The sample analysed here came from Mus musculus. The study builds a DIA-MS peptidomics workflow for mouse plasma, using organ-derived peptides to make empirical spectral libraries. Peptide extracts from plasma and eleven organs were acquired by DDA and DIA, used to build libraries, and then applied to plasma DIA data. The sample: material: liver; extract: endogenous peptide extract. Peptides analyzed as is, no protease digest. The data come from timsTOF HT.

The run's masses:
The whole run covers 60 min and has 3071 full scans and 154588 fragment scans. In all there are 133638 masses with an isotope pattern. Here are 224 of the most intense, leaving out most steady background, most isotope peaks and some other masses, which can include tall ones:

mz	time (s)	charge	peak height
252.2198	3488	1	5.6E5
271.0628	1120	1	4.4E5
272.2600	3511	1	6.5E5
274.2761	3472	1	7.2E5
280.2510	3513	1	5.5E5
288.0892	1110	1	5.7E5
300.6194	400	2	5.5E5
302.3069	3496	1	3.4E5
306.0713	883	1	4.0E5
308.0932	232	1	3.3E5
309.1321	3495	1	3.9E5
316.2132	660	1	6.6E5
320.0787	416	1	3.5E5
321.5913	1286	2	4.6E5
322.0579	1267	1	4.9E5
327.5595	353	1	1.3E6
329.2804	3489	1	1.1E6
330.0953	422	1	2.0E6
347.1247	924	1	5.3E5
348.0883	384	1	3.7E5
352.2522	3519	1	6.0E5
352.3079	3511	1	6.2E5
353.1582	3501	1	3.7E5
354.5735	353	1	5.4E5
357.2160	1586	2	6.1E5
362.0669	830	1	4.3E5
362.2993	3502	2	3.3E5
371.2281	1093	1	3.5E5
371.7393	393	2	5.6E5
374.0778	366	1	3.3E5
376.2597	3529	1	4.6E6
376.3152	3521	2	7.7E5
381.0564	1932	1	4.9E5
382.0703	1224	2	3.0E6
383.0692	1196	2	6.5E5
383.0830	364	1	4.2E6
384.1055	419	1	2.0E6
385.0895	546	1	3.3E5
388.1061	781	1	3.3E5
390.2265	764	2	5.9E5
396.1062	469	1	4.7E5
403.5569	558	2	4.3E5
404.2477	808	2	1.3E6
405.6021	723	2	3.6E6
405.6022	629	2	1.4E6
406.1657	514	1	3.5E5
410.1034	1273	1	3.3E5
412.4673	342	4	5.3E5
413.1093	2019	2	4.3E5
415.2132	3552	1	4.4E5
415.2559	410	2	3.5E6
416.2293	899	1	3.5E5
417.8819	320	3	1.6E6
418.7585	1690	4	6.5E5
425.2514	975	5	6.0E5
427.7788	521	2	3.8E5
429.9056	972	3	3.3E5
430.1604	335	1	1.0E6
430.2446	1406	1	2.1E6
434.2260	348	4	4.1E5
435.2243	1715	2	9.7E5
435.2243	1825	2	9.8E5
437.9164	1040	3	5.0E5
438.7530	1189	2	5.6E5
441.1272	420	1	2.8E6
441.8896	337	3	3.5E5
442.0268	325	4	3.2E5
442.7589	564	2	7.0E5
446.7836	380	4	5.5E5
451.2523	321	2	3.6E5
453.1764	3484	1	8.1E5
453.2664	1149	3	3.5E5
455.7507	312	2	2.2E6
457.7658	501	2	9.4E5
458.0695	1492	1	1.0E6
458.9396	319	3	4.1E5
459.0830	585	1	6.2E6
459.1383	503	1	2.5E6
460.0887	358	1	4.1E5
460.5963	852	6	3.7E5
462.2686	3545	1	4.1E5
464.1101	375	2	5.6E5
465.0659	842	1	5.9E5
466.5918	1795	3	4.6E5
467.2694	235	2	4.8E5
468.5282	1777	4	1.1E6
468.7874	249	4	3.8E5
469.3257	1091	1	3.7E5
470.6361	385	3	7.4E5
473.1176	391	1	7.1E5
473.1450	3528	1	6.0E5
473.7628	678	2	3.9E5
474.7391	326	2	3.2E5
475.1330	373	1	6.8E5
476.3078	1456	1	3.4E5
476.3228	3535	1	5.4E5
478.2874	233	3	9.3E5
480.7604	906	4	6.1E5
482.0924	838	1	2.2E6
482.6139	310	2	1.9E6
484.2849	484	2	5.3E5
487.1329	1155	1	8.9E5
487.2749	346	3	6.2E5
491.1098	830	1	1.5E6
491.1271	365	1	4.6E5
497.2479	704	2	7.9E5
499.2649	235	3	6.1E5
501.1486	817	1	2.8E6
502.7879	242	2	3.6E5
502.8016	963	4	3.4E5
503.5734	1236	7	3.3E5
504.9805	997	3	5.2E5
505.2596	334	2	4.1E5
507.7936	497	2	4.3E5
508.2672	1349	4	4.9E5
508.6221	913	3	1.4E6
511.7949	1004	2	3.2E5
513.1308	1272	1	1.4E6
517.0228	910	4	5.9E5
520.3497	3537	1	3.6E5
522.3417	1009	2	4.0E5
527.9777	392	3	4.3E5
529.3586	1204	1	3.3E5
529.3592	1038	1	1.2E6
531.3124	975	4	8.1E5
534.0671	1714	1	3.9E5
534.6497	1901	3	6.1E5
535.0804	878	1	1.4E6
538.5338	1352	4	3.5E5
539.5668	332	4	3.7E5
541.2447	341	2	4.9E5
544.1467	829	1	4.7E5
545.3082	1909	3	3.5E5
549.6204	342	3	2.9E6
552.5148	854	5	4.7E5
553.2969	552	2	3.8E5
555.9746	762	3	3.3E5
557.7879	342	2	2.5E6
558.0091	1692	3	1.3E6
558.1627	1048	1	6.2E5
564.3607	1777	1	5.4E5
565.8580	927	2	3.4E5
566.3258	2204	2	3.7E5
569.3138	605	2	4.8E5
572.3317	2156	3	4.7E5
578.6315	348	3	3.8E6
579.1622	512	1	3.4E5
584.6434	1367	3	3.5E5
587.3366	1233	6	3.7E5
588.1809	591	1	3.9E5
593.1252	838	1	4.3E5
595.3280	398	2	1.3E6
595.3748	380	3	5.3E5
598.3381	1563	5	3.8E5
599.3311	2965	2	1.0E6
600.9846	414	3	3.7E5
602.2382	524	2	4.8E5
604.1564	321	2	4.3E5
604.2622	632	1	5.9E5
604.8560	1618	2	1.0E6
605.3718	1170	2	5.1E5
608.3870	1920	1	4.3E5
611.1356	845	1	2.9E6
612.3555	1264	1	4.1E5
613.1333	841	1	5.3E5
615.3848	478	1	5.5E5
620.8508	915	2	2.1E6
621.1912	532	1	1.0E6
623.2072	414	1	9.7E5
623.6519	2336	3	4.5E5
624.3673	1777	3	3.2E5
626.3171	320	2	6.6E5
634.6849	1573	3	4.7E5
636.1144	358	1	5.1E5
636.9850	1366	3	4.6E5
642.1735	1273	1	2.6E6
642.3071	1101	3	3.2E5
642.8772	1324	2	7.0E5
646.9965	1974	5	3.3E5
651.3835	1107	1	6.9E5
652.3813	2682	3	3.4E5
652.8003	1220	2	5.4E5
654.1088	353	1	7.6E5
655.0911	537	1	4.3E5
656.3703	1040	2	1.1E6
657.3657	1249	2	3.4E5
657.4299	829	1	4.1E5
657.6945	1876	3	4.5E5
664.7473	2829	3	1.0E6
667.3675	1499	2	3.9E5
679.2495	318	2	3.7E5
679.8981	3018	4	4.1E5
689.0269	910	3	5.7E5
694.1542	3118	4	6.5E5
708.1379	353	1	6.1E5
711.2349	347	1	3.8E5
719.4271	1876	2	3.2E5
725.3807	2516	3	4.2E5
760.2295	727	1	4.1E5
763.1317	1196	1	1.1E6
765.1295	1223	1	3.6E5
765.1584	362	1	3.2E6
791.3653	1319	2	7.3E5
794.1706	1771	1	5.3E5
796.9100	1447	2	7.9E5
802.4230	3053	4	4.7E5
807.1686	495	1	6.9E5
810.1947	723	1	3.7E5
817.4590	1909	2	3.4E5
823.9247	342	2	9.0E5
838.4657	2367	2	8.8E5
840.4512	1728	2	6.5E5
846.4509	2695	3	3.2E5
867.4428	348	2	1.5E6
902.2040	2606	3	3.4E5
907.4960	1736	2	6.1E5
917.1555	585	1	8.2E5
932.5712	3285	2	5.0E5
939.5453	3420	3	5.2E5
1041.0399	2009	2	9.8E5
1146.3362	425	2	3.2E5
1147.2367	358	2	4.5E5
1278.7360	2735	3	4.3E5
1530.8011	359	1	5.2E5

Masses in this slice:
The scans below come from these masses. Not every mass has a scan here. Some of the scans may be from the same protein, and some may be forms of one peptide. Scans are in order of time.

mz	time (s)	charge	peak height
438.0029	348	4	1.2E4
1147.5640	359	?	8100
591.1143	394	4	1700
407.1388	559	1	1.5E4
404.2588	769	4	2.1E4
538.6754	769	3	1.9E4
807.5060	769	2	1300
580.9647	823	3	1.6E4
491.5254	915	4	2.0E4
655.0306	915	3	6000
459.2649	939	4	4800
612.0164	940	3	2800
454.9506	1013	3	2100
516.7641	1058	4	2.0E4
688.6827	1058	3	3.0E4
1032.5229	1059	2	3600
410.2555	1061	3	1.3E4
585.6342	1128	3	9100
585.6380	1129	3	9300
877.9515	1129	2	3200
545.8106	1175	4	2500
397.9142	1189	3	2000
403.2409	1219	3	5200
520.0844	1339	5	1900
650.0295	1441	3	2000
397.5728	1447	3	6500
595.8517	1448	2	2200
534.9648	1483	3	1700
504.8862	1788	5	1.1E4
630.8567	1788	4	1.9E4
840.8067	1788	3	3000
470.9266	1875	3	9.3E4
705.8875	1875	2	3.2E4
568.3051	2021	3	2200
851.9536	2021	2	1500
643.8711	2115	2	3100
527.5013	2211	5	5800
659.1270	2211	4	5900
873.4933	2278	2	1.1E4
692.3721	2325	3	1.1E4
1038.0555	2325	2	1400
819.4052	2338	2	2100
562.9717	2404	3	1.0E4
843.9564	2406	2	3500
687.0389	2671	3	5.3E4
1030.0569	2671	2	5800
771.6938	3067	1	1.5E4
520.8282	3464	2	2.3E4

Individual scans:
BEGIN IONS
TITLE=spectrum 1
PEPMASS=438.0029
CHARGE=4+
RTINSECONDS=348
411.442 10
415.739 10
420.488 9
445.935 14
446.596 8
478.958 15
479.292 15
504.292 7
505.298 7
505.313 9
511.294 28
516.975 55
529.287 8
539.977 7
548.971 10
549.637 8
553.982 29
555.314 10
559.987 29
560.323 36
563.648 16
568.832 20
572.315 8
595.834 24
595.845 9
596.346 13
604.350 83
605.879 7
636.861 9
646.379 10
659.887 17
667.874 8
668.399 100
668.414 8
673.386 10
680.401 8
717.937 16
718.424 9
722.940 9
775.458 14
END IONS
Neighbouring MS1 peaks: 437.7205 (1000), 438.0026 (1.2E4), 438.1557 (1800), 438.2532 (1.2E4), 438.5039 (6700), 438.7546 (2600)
Annotated peaks: {"y9++": 568.83, "y10++ +A": 604.35, "y11++ +K": 668.40, "y11+++": 445.94, "y12++ +V": 717.94, "y12+++": 478.96, "y13+++ +N": 516.98, "y14+++ +E": 559.99, "y9-NH3++": 560.32, "y10-NH3++": 595.83, "y11-NH3++": 659.89, "y12+++ isotope": 479.29}
Putative IDs:
1) AENVKAGRDKYKTLR, probability 0.99

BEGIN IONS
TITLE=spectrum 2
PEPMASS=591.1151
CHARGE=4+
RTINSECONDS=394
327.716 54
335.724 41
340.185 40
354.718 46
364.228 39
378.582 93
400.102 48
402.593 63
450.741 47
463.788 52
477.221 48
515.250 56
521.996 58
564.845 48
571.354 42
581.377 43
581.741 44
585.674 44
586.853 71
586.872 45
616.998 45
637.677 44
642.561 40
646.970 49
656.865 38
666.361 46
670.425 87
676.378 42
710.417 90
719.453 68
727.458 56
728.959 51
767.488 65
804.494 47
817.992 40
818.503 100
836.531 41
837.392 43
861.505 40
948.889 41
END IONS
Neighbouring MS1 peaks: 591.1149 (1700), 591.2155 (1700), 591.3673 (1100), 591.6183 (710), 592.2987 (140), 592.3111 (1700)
Annotated peaks: {"y7": 670.43, "y17++": 817.99, "b7": 727.46, "b7++": 364.23, "b7-NH3": 710.42, "precursor-NH3++++": 586.85}
Putative IDs:
1) QTKKAAVPTPAKKAAVTPGKKAVA, probability 0.60

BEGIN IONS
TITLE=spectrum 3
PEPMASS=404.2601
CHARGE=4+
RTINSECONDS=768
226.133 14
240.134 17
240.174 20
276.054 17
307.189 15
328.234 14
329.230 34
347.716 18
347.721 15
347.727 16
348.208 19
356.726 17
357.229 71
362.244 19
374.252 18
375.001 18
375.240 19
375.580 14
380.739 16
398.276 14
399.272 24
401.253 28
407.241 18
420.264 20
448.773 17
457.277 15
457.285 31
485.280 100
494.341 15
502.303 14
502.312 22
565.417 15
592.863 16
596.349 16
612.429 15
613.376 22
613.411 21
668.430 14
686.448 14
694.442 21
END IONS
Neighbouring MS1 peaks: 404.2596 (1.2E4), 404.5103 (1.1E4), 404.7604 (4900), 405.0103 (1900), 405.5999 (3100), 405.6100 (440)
Annotated peaks: {"b3 +RSL": 357.23, "b4 +Q": 485.28, "b5 +K": 613.38, "b5++": 307.19, "b6++ +V": 356.73, "b11++": 592.86, "b2-H2O": 226.13, "b5-NH3": 596.35, "b6-H2O": 694.44, "b6-H2O++": 347.72, "b6-NH3++": 348.21, "b8-H2O++": 448.77, "a3": 329.23, "a4": 457.29, "int(AKK)": 328.23, "int(AAKK)": 399.27, "int(SLQK)": 457.28}
Putative IDs:
1) RSLQKVTTAAKKLVA, probability 0.90

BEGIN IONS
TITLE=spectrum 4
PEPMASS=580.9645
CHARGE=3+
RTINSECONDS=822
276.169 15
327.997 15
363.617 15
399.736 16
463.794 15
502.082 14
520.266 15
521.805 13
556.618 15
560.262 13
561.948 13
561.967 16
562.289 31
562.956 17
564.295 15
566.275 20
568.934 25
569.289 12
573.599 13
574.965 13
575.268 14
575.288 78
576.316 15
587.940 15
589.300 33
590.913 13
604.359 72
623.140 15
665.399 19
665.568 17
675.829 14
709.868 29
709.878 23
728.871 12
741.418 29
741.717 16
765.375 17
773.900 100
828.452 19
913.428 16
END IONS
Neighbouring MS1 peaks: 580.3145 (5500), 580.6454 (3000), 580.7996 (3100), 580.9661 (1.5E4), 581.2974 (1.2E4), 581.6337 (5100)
Annotated peaks: {"y5": 604.36, "y6 +H": 741.42, "y7 +S": 828.45, "y9++ +YW": 589.30, "y11++ +QL": 709.87, "y12++ +Q": 773.90, "b5": 564.30, "b7 +YW": 913.43, "b9-H2O++": 560.26, "precursor-H2O+++": 574.97, "precursor-NH3+++": 575.29}
Putative IDs:
1) GHQQLYWSHPRKFG, probability 0.90

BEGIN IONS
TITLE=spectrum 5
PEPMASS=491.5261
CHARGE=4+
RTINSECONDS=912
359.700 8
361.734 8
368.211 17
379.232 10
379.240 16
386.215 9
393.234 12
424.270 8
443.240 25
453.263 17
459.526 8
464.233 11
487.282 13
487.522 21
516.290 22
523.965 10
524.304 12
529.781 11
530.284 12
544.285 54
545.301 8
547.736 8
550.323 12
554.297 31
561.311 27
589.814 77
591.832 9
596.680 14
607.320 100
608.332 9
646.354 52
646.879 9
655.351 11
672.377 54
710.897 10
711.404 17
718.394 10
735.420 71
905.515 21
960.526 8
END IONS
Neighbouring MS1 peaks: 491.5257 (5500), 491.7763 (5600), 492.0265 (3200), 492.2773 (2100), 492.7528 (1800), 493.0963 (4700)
Annotated peaks: {"y5": 607.32, "y6 +K": 735.42, "y6++": 368.21, "y8 +GL": 905.52, "y8++": 453.26, "y10++ +SD": 554.30, "y11++ +A": 589.81, "y12++ +I": 646.35, "b3 +RTQ": 386.22, "b4 +G": 443.24, "b5 +T": 544.29, "b6 +K": 672.38, "b7++ +I": 393.23, "b10++ +ASD": 529.78, "b15+++": 523.97, "y6-NH3": 718.39, "y6-NH3++": 359.70, "b6-NH3": 655.35, "a5": 516.29, "b15+++ isotope": 524.30, "b10++ isotope": 530.28}
Putative IDs:
1) RTQGTKIASDGLKGRVFE, probability 0.99

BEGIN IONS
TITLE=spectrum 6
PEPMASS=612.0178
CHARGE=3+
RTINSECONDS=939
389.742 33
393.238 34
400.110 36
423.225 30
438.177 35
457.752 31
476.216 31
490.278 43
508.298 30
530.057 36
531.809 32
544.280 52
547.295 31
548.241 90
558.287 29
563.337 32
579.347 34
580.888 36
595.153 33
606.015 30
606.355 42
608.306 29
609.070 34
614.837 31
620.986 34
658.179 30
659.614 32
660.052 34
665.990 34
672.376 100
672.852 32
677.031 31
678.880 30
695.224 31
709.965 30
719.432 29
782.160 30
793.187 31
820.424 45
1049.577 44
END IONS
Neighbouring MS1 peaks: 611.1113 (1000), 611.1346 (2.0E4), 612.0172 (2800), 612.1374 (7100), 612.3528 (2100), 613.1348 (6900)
Against scan 5, this peptide measures about 129.04 Da lighter. Shared peaks include scan 5's b5, b6 and b7++.
Annotated peaks: {"y10": 1049.58, "b5": 544.28, "b6 +K": 672.38, "b7++ +I": 393.24, "b11++": 558.29, "b12++ +L": 614.84, "b13++ +K": 678.88, "precursor-H2O+++": 606.02, "precursor-H2O+++ isotope": 606.36}
Putative IDs:
1) RTQGTKIASDGLKGRVF, probability 0.90

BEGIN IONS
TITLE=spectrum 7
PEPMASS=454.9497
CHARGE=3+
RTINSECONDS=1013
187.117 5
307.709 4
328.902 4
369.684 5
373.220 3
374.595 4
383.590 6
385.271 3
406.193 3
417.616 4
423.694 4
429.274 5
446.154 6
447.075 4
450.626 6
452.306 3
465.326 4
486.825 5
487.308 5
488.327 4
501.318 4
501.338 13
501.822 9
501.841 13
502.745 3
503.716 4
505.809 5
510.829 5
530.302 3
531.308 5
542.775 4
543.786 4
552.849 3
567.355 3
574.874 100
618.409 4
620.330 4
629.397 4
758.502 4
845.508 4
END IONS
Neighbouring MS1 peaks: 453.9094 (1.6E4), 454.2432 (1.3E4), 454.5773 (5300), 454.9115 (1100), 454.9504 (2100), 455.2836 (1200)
Annotated peaks: {"y5": 618.41, "y8++ +VRK": 501.34, "y9++ +F": 574.87, "b6++": 373.22, "y4-H2O": 501.32, "int(KVKM)": 487.31, "y8++ isotope": 501.84}
Putative IDs:
1) DVFVRKVKMLK, probability 0.90

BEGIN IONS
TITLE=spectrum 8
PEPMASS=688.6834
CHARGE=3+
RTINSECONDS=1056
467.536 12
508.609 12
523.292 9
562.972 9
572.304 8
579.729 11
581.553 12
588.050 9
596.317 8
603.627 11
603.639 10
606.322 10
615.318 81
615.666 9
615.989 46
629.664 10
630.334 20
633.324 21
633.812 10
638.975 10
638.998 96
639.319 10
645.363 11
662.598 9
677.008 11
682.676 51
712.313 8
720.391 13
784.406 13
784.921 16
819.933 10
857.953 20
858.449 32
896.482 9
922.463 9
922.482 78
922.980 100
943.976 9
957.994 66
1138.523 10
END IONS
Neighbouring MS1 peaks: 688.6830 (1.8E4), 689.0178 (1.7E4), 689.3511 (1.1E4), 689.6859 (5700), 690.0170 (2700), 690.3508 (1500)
Annotated peaks: {"y9": 1138.52, "y10++ +K": 633.81, "b14++": 857.95, "b15++ +E": 922.48, "b16++ +A": 957.99, "precursor-H2O+++": 682.68, "b14++ isotope": 858.45, "b15++ isotope": 922.98}
Putative IDs:
1) QIRQGNTKQRIDEFEAM, probability 0.90

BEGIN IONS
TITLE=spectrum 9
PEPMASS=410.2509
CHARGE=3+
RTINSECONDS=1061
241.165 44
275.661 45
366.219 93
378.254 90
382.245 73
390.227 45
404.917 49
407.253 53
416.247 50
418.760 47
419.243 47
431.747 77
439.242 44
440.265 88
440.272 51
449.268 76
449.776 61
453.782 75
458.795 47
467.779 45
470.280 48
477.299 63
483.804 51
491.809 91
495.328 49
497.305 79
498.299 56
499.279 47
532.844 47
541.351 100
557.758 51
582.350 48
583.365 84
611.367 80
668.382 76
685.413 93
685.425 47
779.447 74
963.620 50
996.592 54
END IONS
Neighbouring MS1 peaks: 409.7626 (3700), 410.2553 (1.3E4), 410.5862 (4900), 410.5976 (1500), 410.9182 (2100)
Annotated peaks: {"b5": 611.37, "b6 +G": 668.38, "b8++ +KT": 449.27, "b3-H2O": 366.22, "b7-NH3": 779.45, "b7-NH3++": 390.23, "b8-H2O++": 440.27, "b9-NH3++": 497.31, "a5": 583.37}
Putative IDs:
1) NIRNIGKTLVT, probability 0.90

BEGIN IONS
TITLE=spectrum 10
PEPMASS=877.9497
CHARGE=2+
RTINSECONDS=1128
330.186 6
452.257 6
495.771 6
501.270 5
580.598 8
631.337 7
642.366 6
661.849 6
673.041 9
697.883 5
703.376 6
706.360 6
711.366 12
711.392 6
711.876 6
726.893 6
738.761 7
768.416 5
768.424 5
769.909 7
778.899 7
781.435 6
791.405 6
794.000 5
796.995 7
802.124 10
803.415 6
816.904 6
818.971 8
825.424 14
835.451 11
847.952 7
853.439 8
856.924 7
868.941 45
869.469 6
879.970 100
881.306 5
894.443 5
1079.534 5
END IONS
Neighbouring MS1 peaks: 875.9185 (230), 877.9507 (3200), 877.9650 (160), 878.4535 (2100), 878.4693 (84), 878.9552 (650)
Annotated peaks: {"y15++": 769.91, "b5": 501.27, "b11": 1079.53, "b13++ +KD": 661.85, "b14++ +V": 711.37, "b16++ +LD": 825.42, "y14-NH3++": 711.88, "b16-NH3++": 816.90, "precursor-H2O++": 868.94}
Putative IDs:
1) ESVGKGAVHDVKDVLDS, probability 0.90

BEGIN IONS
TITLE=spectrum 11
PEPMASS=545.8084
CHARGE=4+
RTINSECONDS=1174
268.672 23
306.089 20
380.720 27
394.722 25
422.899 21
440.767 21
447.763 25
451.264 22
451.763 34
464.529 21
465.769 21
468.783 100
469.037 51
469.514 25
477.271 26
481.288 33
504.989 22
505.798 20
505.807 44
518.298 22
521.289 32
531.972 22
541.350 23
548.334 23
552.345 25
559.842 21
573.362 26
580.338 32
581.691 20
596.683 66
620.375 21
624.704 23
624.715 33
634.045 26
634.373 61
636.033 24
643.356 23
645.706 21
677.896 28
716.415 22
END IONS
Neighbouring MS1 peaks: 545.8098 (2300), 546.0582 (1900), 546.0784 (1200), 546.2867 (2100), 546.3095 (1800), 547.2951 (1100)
Annotated peaks: {"b5": 580.34, "b7++ +HA": 394.72, "b8++ +I": 451.26, "b17+++": 634.05, "b10-H2O++": 521.29}
Putative IDs:
1) SRAKHHAISAKLNKPFLFD, probability 0.60

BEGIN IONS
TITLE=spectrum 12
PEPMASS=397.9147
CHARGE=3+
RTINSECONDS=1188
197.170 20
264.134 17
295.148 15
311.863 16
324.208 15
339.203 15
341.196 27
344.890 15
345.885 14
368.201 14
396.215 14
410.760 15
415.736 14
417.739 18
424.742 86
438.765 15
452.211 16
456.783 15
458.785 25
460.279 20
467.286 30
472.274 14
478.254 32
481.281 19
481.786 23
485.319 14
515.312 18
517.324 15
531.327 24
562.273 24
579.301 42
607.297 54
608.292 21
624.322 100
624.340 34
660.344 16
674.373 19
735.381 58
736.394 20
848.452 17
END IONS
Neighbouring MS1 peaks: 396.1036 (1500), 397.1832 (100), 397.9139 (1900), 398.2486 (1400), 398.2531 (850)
Annotated peaks: {"b3 +RPS": 341.20, "b4 +H": 478.25, "b5 +E": 607.30, "b6 +K": 735.38, "b6++": 368.20, "b7++ +L": 424.74, "b8++ +L": 481.28, "b5-H2O++": 295.15, "b7-H2O++": 415.74, "b8-H2O++": 472.27, "a5": 579.30}
Putative IDs:
1) RPSHEKLLVL, probability 0.99

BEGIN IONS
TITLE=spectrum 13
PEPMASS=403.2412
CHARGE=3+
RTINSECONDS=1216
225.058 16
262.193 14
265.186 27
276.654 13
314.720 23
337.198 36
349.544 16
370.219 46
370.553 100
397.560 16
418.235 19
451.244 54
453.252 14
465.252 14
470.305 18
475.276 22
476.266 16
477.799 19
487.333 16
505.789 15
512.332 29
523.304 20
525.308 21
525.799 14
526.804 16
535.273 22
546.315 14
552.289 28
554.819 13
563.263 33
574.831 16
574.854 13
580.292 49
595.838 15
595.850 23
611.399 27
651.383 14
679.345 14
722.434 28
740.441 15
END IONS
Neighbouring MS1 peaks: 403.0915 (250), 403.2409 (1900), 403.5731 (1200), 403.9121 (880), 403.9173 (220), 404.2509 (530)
Annotated peaks: {"y4++": 265.19, "y5++ +V": 314.72, "b3 +RFF": 451.24, "b4 +E": 580.29, "b5 +V": 679.35, "b6++ +R": 418.24, "y4-NH3": 512.33, "y5-NH3": 611.40, "y6-NH3": 740.44, "b4-NH3": 563.26, "precursor-NH3+++": 397.56}
Putative IDs:
1) RFFEVRRVV, probability 0.98

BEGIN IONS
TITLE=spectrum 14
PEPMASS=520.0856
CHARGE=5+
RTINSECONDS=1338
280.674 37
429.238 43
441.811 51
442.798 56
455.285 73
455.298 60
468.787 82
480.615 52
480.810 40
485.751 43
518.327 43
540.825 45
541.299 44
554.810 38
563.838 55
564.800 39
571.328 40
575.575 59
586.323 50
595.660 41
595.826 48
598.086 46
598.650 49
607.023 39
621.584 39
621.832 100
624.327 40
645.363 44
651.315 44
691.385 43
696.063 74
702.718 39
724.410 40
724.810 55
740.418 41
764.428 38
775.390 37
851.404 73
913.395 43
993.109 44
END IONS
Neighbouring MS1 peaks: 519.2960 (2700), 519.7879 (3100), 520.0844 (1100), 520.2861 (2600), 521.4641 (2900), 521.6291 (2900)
Annotated peaks: nothing assigned
Putative IDs: unassigned

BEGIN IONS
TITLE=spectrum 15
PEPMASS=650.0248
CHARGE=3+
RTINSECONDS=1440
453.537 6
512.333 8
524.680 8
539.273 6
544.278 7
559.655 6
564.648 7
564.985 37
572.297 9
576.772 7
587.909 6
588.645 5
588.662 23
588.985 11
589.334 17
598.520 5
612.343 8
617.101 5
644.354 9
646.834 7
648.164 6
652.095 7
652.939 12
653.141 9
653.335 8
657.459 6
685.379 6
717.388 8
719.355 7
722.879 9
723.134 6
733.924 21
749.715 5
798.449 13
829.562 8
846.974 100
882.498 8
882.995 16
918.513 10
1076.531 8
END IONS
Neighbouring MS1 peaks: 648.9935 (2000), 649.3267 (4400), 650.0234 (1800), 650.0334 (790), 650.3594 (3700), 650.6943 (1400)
Annotated peaks: {"y12++": 733.92, "y13++ +E": 798.45, "y14++ +P": 846.97, "y14+++": 564.99, "y15++ +A": 882.50, "y15+++": 588.66, "y16+++ +A": 612.34, "precursor-NH3+++": 644.35, "y15++ isotope": 883.00}
Putative IDs:
1) [+42.0106]-AAAPEPHETEKKPFKLL, probability 0.90

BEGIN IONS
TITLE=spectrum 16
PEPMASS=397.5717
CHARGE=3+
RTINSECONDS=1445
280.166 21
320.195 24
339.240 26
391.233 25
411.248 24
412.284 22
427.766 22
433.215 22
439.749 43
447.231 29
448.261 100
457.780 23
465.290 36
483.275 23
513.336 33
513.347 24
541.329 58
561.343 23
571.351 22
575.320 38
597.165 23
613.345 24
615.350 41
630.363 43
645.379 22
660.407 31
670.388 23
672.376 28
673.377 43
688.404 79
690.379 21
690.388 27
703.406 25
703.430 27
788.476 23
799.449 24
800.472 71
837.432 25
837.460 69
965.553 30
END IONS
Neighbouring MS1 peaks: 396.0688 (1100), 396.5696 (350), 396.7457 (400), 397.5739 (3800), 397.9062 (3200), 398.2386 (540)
Annotated peaks: {"y3 +KLM": 391.23, "y4 +G": 448.26, "y5 +L": 561.34, "y6 +E": 690.39, "y7 +F": 837.46, "y8 +K": 965.55, "y8++": 483.28, "b5": 630.36, "b7 +LG": 800.47, "y6-H2O": 672.38, "b5-NH3": 613.35, "int(PKFEL)": 615.35}
Putative IDs:
1) KPKFELGKLM, probability 0.99

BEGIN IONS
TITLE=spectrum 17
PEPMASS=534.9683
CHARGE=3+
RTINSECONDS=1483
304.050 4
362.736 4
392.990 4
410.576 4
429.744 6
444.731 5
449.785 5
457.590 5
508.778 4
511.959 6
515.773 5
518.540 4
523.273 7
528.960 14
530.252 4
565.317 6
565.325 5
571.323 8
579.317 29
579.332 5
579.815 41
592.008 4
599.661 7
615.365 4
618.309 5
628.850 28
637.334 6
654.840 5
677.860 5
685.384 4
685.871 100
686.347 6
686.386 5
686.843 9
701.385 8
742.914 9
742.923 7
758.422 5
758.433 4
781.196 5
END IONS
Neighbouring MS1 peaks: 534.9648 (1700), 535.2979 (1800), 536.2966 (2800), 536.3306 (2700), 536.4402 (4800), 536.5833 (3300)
Annotated peaks: {"b7++": 444.73, "b10++ +GVI": 579.32, "b11++ +V": 628.85, "b12++ +N": 685.87, "precursor-H2O+++": 528.96, "b10++ isotope": 579.82}
Putative IDs:
1) KFFRDHGGVIVNIT, probability 0.90

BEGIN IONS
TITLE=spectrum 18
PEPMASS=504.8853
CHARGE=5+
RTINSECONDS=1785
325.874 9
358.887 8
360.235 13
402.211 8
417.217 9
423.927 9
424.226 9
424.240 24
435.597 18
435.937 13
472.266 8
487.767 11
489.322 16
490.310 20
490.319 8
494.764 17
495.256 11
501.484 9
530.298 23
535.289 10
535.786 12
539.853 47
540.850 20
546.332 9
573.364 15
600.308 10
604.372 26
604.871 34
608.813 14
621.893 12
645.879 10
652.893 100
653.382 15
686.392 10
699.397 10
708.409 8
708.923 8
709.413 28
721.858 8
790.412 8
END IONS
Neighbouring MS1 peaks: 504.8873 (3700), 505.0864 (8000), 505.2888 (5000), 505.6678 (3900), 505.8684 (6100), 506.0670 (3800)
Annotated peaks: {"y8++": 490.31, "y9++ +V": 539.85, "y9+++": 360.24, "y10++ +E": 604.37, "y11++ +P": 652.89, "y11+++": 435.60, "b7": 790.41, "b9++ +TP": 494.76, "b11++ +VE": 608.81, "b13++ +PE": 721.86, "y12-H2O++": 708.41, "b10-H2O++": 535.29, "b10-NH3++": 535.79, "b11-NH3++": 600.31, "precursor-NH3^5": 501.48, "y10++ isotope": 604.87}
Putative IDs:
1) [+42.0106]-AFKDTGKTPVEPEVAIHRIRIT, probability 0.90

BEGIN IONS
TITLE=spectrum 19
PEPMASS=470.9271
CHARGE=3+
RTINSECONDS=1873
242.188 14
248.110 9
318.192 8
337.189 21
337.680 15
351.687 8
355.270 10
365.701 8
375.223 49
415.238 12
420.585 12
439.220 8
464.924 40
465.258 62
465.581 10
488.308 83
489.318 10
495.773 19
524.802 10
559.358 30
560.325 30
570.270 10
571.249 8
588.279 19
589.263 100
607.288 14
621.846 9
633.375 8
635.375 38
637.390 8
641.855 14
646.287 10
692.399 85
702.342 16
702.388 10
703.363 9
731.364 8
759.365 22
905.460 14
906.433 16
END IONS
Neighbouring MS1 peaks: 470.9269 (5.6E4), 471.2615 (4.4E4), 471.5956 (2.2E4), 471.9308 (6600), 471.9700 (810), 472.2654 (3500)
Annotated peaks: {"y3 +KLD": 375.22, "y4 +I": 488.31, "y5 +F": 635.38, "y5++": 318.19, "y6 +G": 692.40, "y9++ +KDI": 524.80, "y10++ +A": 560.33, "y11++ +Y": 641.86, "b5-H2O": 588.28, "b5-NH3": 589.26, "b6-NH3": 702.34, "b7-NH3": 759.37, "b8-H2O": 905.46, "b8-NH3": 906.43, "precursor-H2O+++": 464.92, "int(IK)": 242.19, "int(IKL)": 355.27, "precursor-H2O+++ isotope": 465.26}
Putative IDs:
1) QYAKDIGFIKLD, probability 0.99

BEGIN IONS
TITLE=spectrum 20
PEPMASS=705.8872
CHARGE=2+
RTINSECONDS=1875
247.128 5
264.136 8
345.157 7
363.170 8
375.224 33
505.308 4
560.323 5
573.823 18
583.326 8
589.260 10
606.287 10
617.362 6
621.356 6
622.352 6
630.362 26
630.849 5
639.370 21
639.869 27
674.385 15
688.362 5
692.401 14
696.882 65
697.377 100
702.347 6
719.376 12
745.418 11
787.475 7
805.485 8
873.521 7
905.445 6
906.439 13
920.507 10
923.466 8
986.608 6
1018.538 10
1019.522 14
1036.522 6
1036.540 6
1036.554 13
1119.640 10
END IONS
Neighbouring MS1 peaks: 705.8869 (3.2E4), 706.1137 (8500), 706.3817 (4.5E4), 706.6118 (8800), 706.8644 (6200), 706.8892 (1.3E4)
The same neutral mass as scan 19, at another charge and at about the same time. Recurring here: scan 19's y3, y6 and y10++.
Annotated peaks: {"y2 +LD": 247.13, "y3 +K": 375.22, "y6 +GFI": 692.40, "y7 +I": 805.49, "y8 +D": 920.51, "y10 +AK": 1119.64, "y10++": 560.32, "b3 +QYA": 363.17, "b5 +KD": 606.29, "b6 +I": 719.38, "b8 +GF": 923.47, "b9 +I": 1036.54, "b11++ +KL": 639.37, "y5-H2O": 617.36, "y6-H2O": 674.39, "y7-H2O": 787.48, "b3-H2O": 345.16, "b5-NH3": 589.26, "b6-NH3": 702.35, "b8-H2O": 905.45, "b8-NH3": 906.44, "b9-H2O": 1018.54, "b9-NH3": 1019.52, "b10-H2O++": 573.82, "b11-H2O++": 630.36, "b11-NH3++": 630.85, "a2": 264.14, "precursor-H2O++": 696.88, "precursor-NH3++": 697.38, "b11++ isotope": 639.87}
Putative IDs:
1) QYAKDIGFIKLD, probability 0.99

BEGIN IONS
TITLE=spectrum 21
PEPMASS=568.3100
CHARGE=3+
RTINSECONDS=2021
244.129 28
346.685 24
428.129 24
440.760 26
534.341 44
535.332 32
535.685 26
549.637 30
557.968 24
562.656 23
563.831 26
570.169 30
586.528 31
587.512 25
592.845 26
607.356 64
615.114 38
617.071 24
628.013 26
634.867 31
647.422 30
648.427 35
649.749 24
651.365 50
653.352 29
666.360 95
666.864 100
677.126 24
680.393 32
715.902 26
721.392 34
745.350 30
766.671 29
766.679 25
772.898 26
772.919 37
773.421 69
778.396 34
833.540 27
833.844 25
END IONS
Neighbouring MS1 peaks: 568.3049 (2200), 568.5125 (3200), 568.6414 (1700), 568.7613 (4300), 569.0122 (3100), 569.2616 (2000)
Annotated peaks: {"y2 +PQ": 244.13, "y5 +ILH": 607.36, "y7 +LL": 833.54, "y9++ +VH": 535.33, "y10++ +D": 592.85, "y11++ +M[+15.9949]": 666.36, "y12++ +V": 715.90, "y13++ +N": 772.92, "b12-NH3++": 653.35, "b13-H2O++": 721.39, "y11++ isotope": 666.86, "y13++ isotope": 773.42}
Putative IDs:
1) GTNVM[+15.9949]DVHLLILHPQ, probability 0.90

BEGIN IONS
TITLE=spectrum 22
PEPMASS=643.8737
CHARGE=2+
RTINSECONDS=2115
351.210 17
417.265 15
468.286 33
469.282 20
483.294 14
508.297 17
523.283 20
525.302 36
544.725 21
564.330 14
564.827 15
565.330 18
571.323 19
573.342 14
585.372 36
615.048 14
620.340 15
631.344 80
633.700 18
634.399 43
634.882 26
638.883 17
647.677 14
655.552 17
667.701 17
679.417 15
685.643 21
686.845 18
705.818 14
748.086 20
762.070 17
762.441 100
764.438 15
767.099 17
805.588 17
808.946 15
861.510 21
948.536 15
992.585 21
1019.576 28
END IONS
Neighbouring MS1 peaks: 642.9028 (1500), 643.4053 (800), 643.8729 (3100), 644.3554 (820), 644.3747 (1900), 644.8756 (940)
Annotated peaks: {"y6": 762.44, "y7 +V": 861.51, "y8 +S": 948.54, "y9 +A": 1019.58, "b6": 525.30, "b10": 992.59, "int(PKELY)": 631.34}
Putative IDs:
1) PAVASVPKELYL, probability 0.90

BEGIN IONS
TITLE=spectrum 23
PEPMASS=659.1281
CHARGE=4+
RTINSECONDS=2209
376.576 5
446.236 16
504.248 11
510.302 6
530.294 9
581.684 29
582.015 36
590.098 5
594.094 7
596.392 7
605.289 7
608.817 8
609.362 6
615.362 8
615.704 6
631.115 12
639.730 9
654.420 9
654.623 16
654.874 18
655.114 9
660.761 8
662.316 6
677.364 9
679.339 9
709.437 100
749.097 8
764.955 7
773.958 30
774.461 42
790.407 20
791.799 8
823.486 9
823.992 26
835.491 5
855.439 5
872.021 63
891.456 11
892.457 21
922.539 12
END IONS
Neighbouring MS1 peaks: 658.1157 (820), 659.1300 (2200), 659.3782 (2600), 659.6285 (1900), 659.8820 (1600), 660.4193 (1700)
Relative to scan 18, this peptide measures about 113.09 Da heavier. Recurring here: scan 18's b7 and b11++. Shifted by that mass, divided by the ion's charge: that scan's y9++ to 596.39 (y10++ here), y11++ to 709.44 (y12++ here).
Annotated peaks: {"y10++": 596.39, "y12++ +PE": 709.44, "y13++ +E": 773.96, "y14++ +V": 823.49, "y15++ +P": 872.02, "y15+++": 581.68, "y16++ +T": 922.54, "y16+++": 615.36, "y20+++": 749.10, "y21+++ +K": 791.80, "y21++++": 594.09, "b4": 504.25, "b5 +T": 605.29, "b6 +G": 662.32, "b7 +K": 790.41, "b8 +T": 891.46, "b8++": 446.24, "b11++ +PVE": 608.82, "y13-H2O++": 764.96, "precursor-H2O++++": 654.62, "precursor-NH3++++": 654.87, "y15+++ isotope": 582.02, "y13++ isotope": 774.46}
Putative IDs:
1) [+42.0106]-AFKDTGKTPVEPEVAIHRIRITL, probability 0.99

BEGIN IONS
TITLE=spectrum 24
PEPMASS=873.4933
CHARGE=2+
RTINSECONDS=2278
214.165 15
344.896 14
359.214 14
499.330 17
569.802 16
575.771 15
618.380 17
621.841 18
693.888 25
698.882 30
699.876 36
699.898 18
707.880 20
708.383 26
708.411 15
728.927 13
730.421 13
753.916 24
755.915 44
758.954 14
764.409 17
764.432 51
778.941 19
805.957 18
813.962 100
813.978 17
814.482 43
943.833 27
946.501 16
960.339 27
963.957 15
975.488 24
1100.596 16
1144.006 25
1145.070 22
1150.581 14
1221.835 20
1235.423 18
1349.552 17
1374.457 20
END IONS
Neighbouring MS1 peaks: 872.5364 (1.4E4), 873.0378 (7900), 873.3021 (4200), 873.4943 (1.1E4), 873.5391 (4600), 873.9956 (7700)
Annotated peaks: {"y6": 618.38, "y13++": 753.92, "b13++": 707.88, "b14++ +L": 764.43, "b15++ +V": 813.96, "b13-H2O++": 698.88, "b14-NH3++": 755.92, "b13++ isotope": 708.38}
Putative IDs:
1) APAMFNIRNIGKTLVT, probability 0.90

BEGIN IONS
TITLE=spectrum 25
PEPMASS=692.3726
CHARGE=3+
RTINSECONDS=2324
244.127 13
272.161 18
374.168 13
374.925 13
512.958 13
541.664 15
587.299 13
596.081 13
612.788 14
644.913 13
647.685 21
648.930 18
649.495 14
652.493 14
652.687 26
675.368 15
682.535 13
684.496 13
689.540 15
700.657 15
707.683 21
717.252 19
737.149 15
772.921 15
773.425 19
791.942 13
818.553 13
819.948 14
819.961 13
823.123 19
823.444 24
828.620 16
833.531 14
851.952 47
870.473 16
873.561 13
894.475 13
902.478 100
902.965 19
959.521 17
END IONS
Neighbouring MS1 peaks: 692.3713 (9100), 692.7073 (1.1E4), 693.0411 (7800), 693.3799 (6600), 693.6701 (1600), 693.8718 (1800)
Compared with scan 21, the neutral mass is about 372.19 Da heavier. Recurring here: scan 21's y2, y7 and y13++.
Annotated peaks: {"y2 +PQ": 244.13, "y7": 833.53, "y13++": 772.92, "y14++ +T": 823.44, "y15++ +G": 851.95, "y16++ +T": 902.48, "b3 +TGL": 272.16, "b12-H2O++": 612.79, "int(TGTN)": 374.17, "y13++ isotope": 773.43}
Putative IDs:
1) TGLTGTNVM[+15.9949]DVHLLILHPQ, probability 0.90

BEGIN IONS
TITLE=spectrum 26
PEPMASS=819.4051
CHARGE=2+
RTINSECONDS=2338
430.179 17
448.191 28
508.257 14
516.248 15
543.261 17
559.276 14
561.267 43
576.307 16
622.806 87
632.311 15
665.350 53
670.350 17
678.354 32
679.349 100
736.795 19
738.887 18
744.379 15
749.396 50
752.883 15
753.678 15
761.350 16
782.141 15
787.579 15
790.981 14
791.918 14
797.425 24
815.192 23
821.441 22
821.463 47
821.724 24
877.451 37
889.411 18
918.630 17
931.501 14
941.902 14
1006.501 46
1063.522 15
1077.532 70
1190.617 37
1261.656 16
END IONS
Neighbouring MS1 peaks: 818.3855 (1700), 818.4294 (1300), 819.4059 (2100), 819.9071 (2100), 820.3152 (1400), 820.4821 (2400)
Annotated peaks: {"y5": 678.35, "y6 +A": 749.40, "y7 +Q": 877.45, "y8 +E": 1006.50, "y9 +A": 1077.53, "y10 +L": 1190.62, "y11 +A": 1261.66, "b5": 448.19, "b6 +L": 561.27, "b7 +A": 632.31, "b8 +E": 761.35, "b9 +Q": 889.41, "b12++ +ARQ": 622.81, "b13++ +L": 679.35, "b14++ +F": 752.88, "b5-H2O": 430.18, "b6-H2O": 543.26, "b13-H2O++": 670.35, "b14-NH3++": 744.38}
Putative IDs:
1) TSGMALAEQARQLFD, probability 0.99

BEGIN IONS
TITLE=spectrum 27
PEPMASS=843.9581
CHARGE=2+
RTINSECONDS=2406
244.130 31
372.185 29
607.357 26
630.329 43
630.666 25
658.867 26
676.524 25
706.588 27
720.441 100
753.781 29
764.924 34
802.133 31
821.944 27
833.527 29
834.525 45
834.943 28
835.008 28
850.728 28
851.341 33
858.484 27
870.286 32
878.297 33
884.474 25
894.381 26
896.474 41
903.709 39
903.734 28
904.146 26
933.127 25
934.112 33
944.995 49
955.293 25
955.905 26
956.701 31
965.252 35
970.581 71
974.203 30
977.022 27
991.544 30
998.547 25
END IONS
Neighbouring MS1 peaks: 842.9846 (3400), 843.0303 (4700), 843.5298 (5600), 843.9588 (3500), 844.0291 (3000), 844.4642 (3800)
Compared with scan 21, this peptide measures about 16.01 Da lighter. The peaks in common include scan 21's y2, y5 and y7. Shifted by that mass, divided by the ion's charge: scan 21's y13++ to 764.92.
Annotated peaks: {"y2 +PQ": 244.13, "y5 +ILH": 607.36, "y6 +L": 720.44, "y7 +L": 833.53, "y8 +H": 970.58, "y13++": 764.92, "b4": 372.19, "precursor-H2O++": 834.94}
Putative IDs:
1) GTNVMDVHLLILHPQ, probability 0.99

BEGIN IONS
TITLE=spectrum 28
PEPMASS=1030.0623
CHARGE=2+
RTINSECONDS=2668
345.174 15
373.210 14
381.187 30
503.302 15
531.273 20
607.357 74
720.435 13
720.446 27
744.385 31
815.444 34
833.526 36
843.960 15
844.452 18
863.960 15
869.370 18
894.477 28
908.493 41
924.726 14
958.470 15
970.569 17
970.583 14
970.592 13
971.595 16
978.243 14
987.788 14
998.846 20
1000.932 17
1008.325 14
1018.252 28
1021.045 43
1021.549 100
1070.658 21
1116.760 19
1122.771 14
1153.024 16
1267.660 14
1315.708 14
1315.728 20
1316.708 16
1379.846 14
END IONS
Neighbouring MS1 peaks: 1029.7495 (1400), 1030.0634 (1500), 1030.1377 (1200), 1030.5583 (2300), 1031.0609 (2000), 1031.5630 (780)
Against scan 25, the neutral mass is about 15.99 Da lighter. The peaks in common include that scan's y7. Shifted by that mass, divided by the ion's charge: that scan's y14++ to 815.44, y15++ to 843.96, y16++ to 894.48.
Annotated peaks: {"y3 +HPQ": 381.19, "y5 +IL": 607.36, "y6 +L": 720.44, "y7 +L": 833.53, "y8 +H": 970.58, "y11 +MDV": 1315.73, "y14++ +TNV": 815.44, "y15++ +G": 843.96, "y16++ +T": 894.48, "b4": 373.21, "b6 +GT": 531.27, "b8 +NV": 744.39, "b17++": 908.49, "precursor-H2O++": 1021.05, "precursor-NH3++": 1021.55}
Putative IDs:
1) TGLTGTNVMDVHLLILHPQ, probability 0.99

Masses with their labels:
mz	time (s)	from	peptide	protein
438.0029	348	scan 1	AENVKAGRDKYKTLR	Rdx
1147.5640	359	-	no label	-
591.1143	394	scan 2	QTKKAAVPTPAKKAAVTPGKKAVA (uncertain)	Ncl, if the peptide is right
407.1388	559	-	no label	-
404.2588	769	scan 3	RSLQKVTTAAKKLVA	Decr2
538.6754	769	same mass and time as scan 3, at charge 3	RSLQKVTTAAKKLVA	Decr2
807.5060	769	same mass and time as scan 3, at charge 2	RSLQKVTTAAKKLVA	Decr2
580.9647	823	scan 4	GHQQLYWSHPRKFG	Rps29
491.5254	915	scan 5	RTQGTKIASDGLKGRVFE	Rps3a
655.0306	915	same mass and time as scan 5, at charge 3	RTQGTKIASDGLKGRVFE	Rps3a
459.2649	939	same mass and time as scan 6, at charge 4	RTQGTKIASDGLKGRVF	Rps3a
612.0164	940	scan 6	RTQGTKIASDGLKGRVF	Rps3a
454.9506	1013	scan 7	DVFVRKVKMLK	Rps3a
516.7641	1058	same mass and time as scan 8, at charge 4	QIRQGNTKQRIDEFEAM	Rdx (or a close relative)
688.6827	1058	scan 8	QIRQGNTKQRIDEFEAM	Rdx (or a close relative)
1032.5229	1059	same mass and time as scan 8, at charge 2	QIRQGNTKQRIDEFEAM	Rdx (or a close relative)
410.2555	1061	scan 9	NIRNIGKTLVT	Rps3a
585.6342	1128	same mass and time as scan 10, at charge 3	ESVGKGAVHDVKDVLDS	DCD of Homo sapiens, a contaminant
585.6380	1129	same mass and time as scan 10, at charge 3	ESVGKGAVHDVKDVLDS	DCD of Homo sapiens, a contaminant
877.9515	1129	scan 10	ESVGKGAVHDVKDVLDS	DCD of Homo sapiens, a contaminant
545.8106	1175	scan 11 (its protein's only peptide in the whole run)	SRAKHHAISAKLNKPFLFD (uncertain)	Canx, if the peptide is right (rests on one peptide)
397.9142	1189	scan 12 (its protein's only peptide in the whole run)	RPSHEKLLVL	Iyd (rests on one peptide)
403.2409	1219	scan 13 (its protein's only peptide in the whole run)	RFFEVRRVV	Tmed2 (rests on one peptide)
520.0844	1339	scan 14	no label	-
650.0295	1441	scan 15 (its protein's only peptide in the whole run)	[+42.0106]-AAAPEPHETEKKPFKLL	Cox20 (rests on one peptide)
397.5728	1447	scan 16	KPKFELGKLM	Rps3a
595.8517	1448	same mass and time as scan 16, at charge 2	KPKFELGKLM	Rps3a
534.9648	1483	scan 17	KFFRDHGGVIVNIT	Decr2
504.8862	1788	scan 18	[+42.0106]-AFKDTGKTPVEPEVAIHRIRIT	Rps20
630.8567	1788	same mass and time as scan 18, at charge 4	[+42.0106]-AFKDTGKTPVEPEVAIHRIRIT	Rps20
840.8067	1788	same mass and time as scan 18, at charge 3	[+42.0106]-AFKDTGKTPVEPEVAIHRIRIT	Rps20
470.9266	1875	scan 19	QYAKDIGFIKLD	Rps29
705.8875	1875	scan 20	QYAKDIGFIKLD	Rps29
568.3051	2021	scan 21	GTNVM[+15.9949]DVHLLILHPQ	Glyctk
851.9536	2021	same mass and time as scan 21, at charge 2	GTNVM[+15.9949]DVHLLILHPQ	Glyctk
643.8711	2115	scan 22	PAVASVPKELYL	Usp8
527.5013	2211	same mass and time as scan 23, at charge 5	[+42.0106]-AFKDTGKTPVEPEVAIHRIRITL	Rps20
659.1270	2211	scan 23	[+42.0106]-AFKDTGKTPVEPEVAIHRIRITL	Rps20
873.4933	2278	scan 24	APAMFNIRNIGKTLVT	Rps3a
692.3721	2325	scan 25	TGLTGTNVM[+15.9949]DVHLLILHPQ	Glyctk
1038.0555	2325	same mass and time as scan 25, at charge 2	TGLTGTNVM[+15.9949]DVHLLILHPQ	Glyctk
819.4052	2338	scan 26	TSGMALAEQARQLFD	Glyctk
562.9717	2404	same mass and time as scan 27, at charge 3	GTNVMDVHLLILHPQ	Glyctk
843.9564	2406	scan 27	GTNVMDVHLLILHPQ	Glyctk
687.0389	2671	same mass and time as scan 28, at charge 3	TGLTGTNVMDVHLLILHPQ	Glyctk
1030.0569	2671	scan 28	TGLTGTNVMDVHLLILHPQ	Glyctk
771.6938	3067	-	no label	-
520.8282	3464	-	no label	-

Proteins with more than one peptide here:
- Scans 1 and 8: 2 peptides of Radixin (Rdx, P26043). These scans cover residues 552-583 of its 583 residues. 1 of the peptides could also come from a close relative.
- Scans 3 and 17: 2 peptides of Peroxisomal 2,4-dienoyl-CoA reductase [(3E)-enoyl-CoA-producing] (Decr2, Q9WV68). These scans cover residues 60-74 and 151-164 of its 292 residues.
- Scans 4, 19 and 20: 2 peptides of Small ribosomal subunit protein uS14 (Rps29, P62274). These scans cover residues 2-15 and 45-56 of its 56 residues.
- Scans 5, 6, 7, 9, 16 and 24: 6 peptides of Small ribosomal subunit protein eS1 (Rps3a, P97351). These scans cover residues 35-68 and 209-229 of its 264 residues.
- Scans 18 and 23: 2 peptides of Small ribosomal subunit protein uS10 (Rps20, P60867). These scans cover residues 2-24 of its 119 residues.
- Scans 21, 25, 26, 27 and 28: 3 peptides of Glycerate kinase (Glyctk, Q8QZY2). These scans cover residues 29-43 and 505-523 of its 523 residues.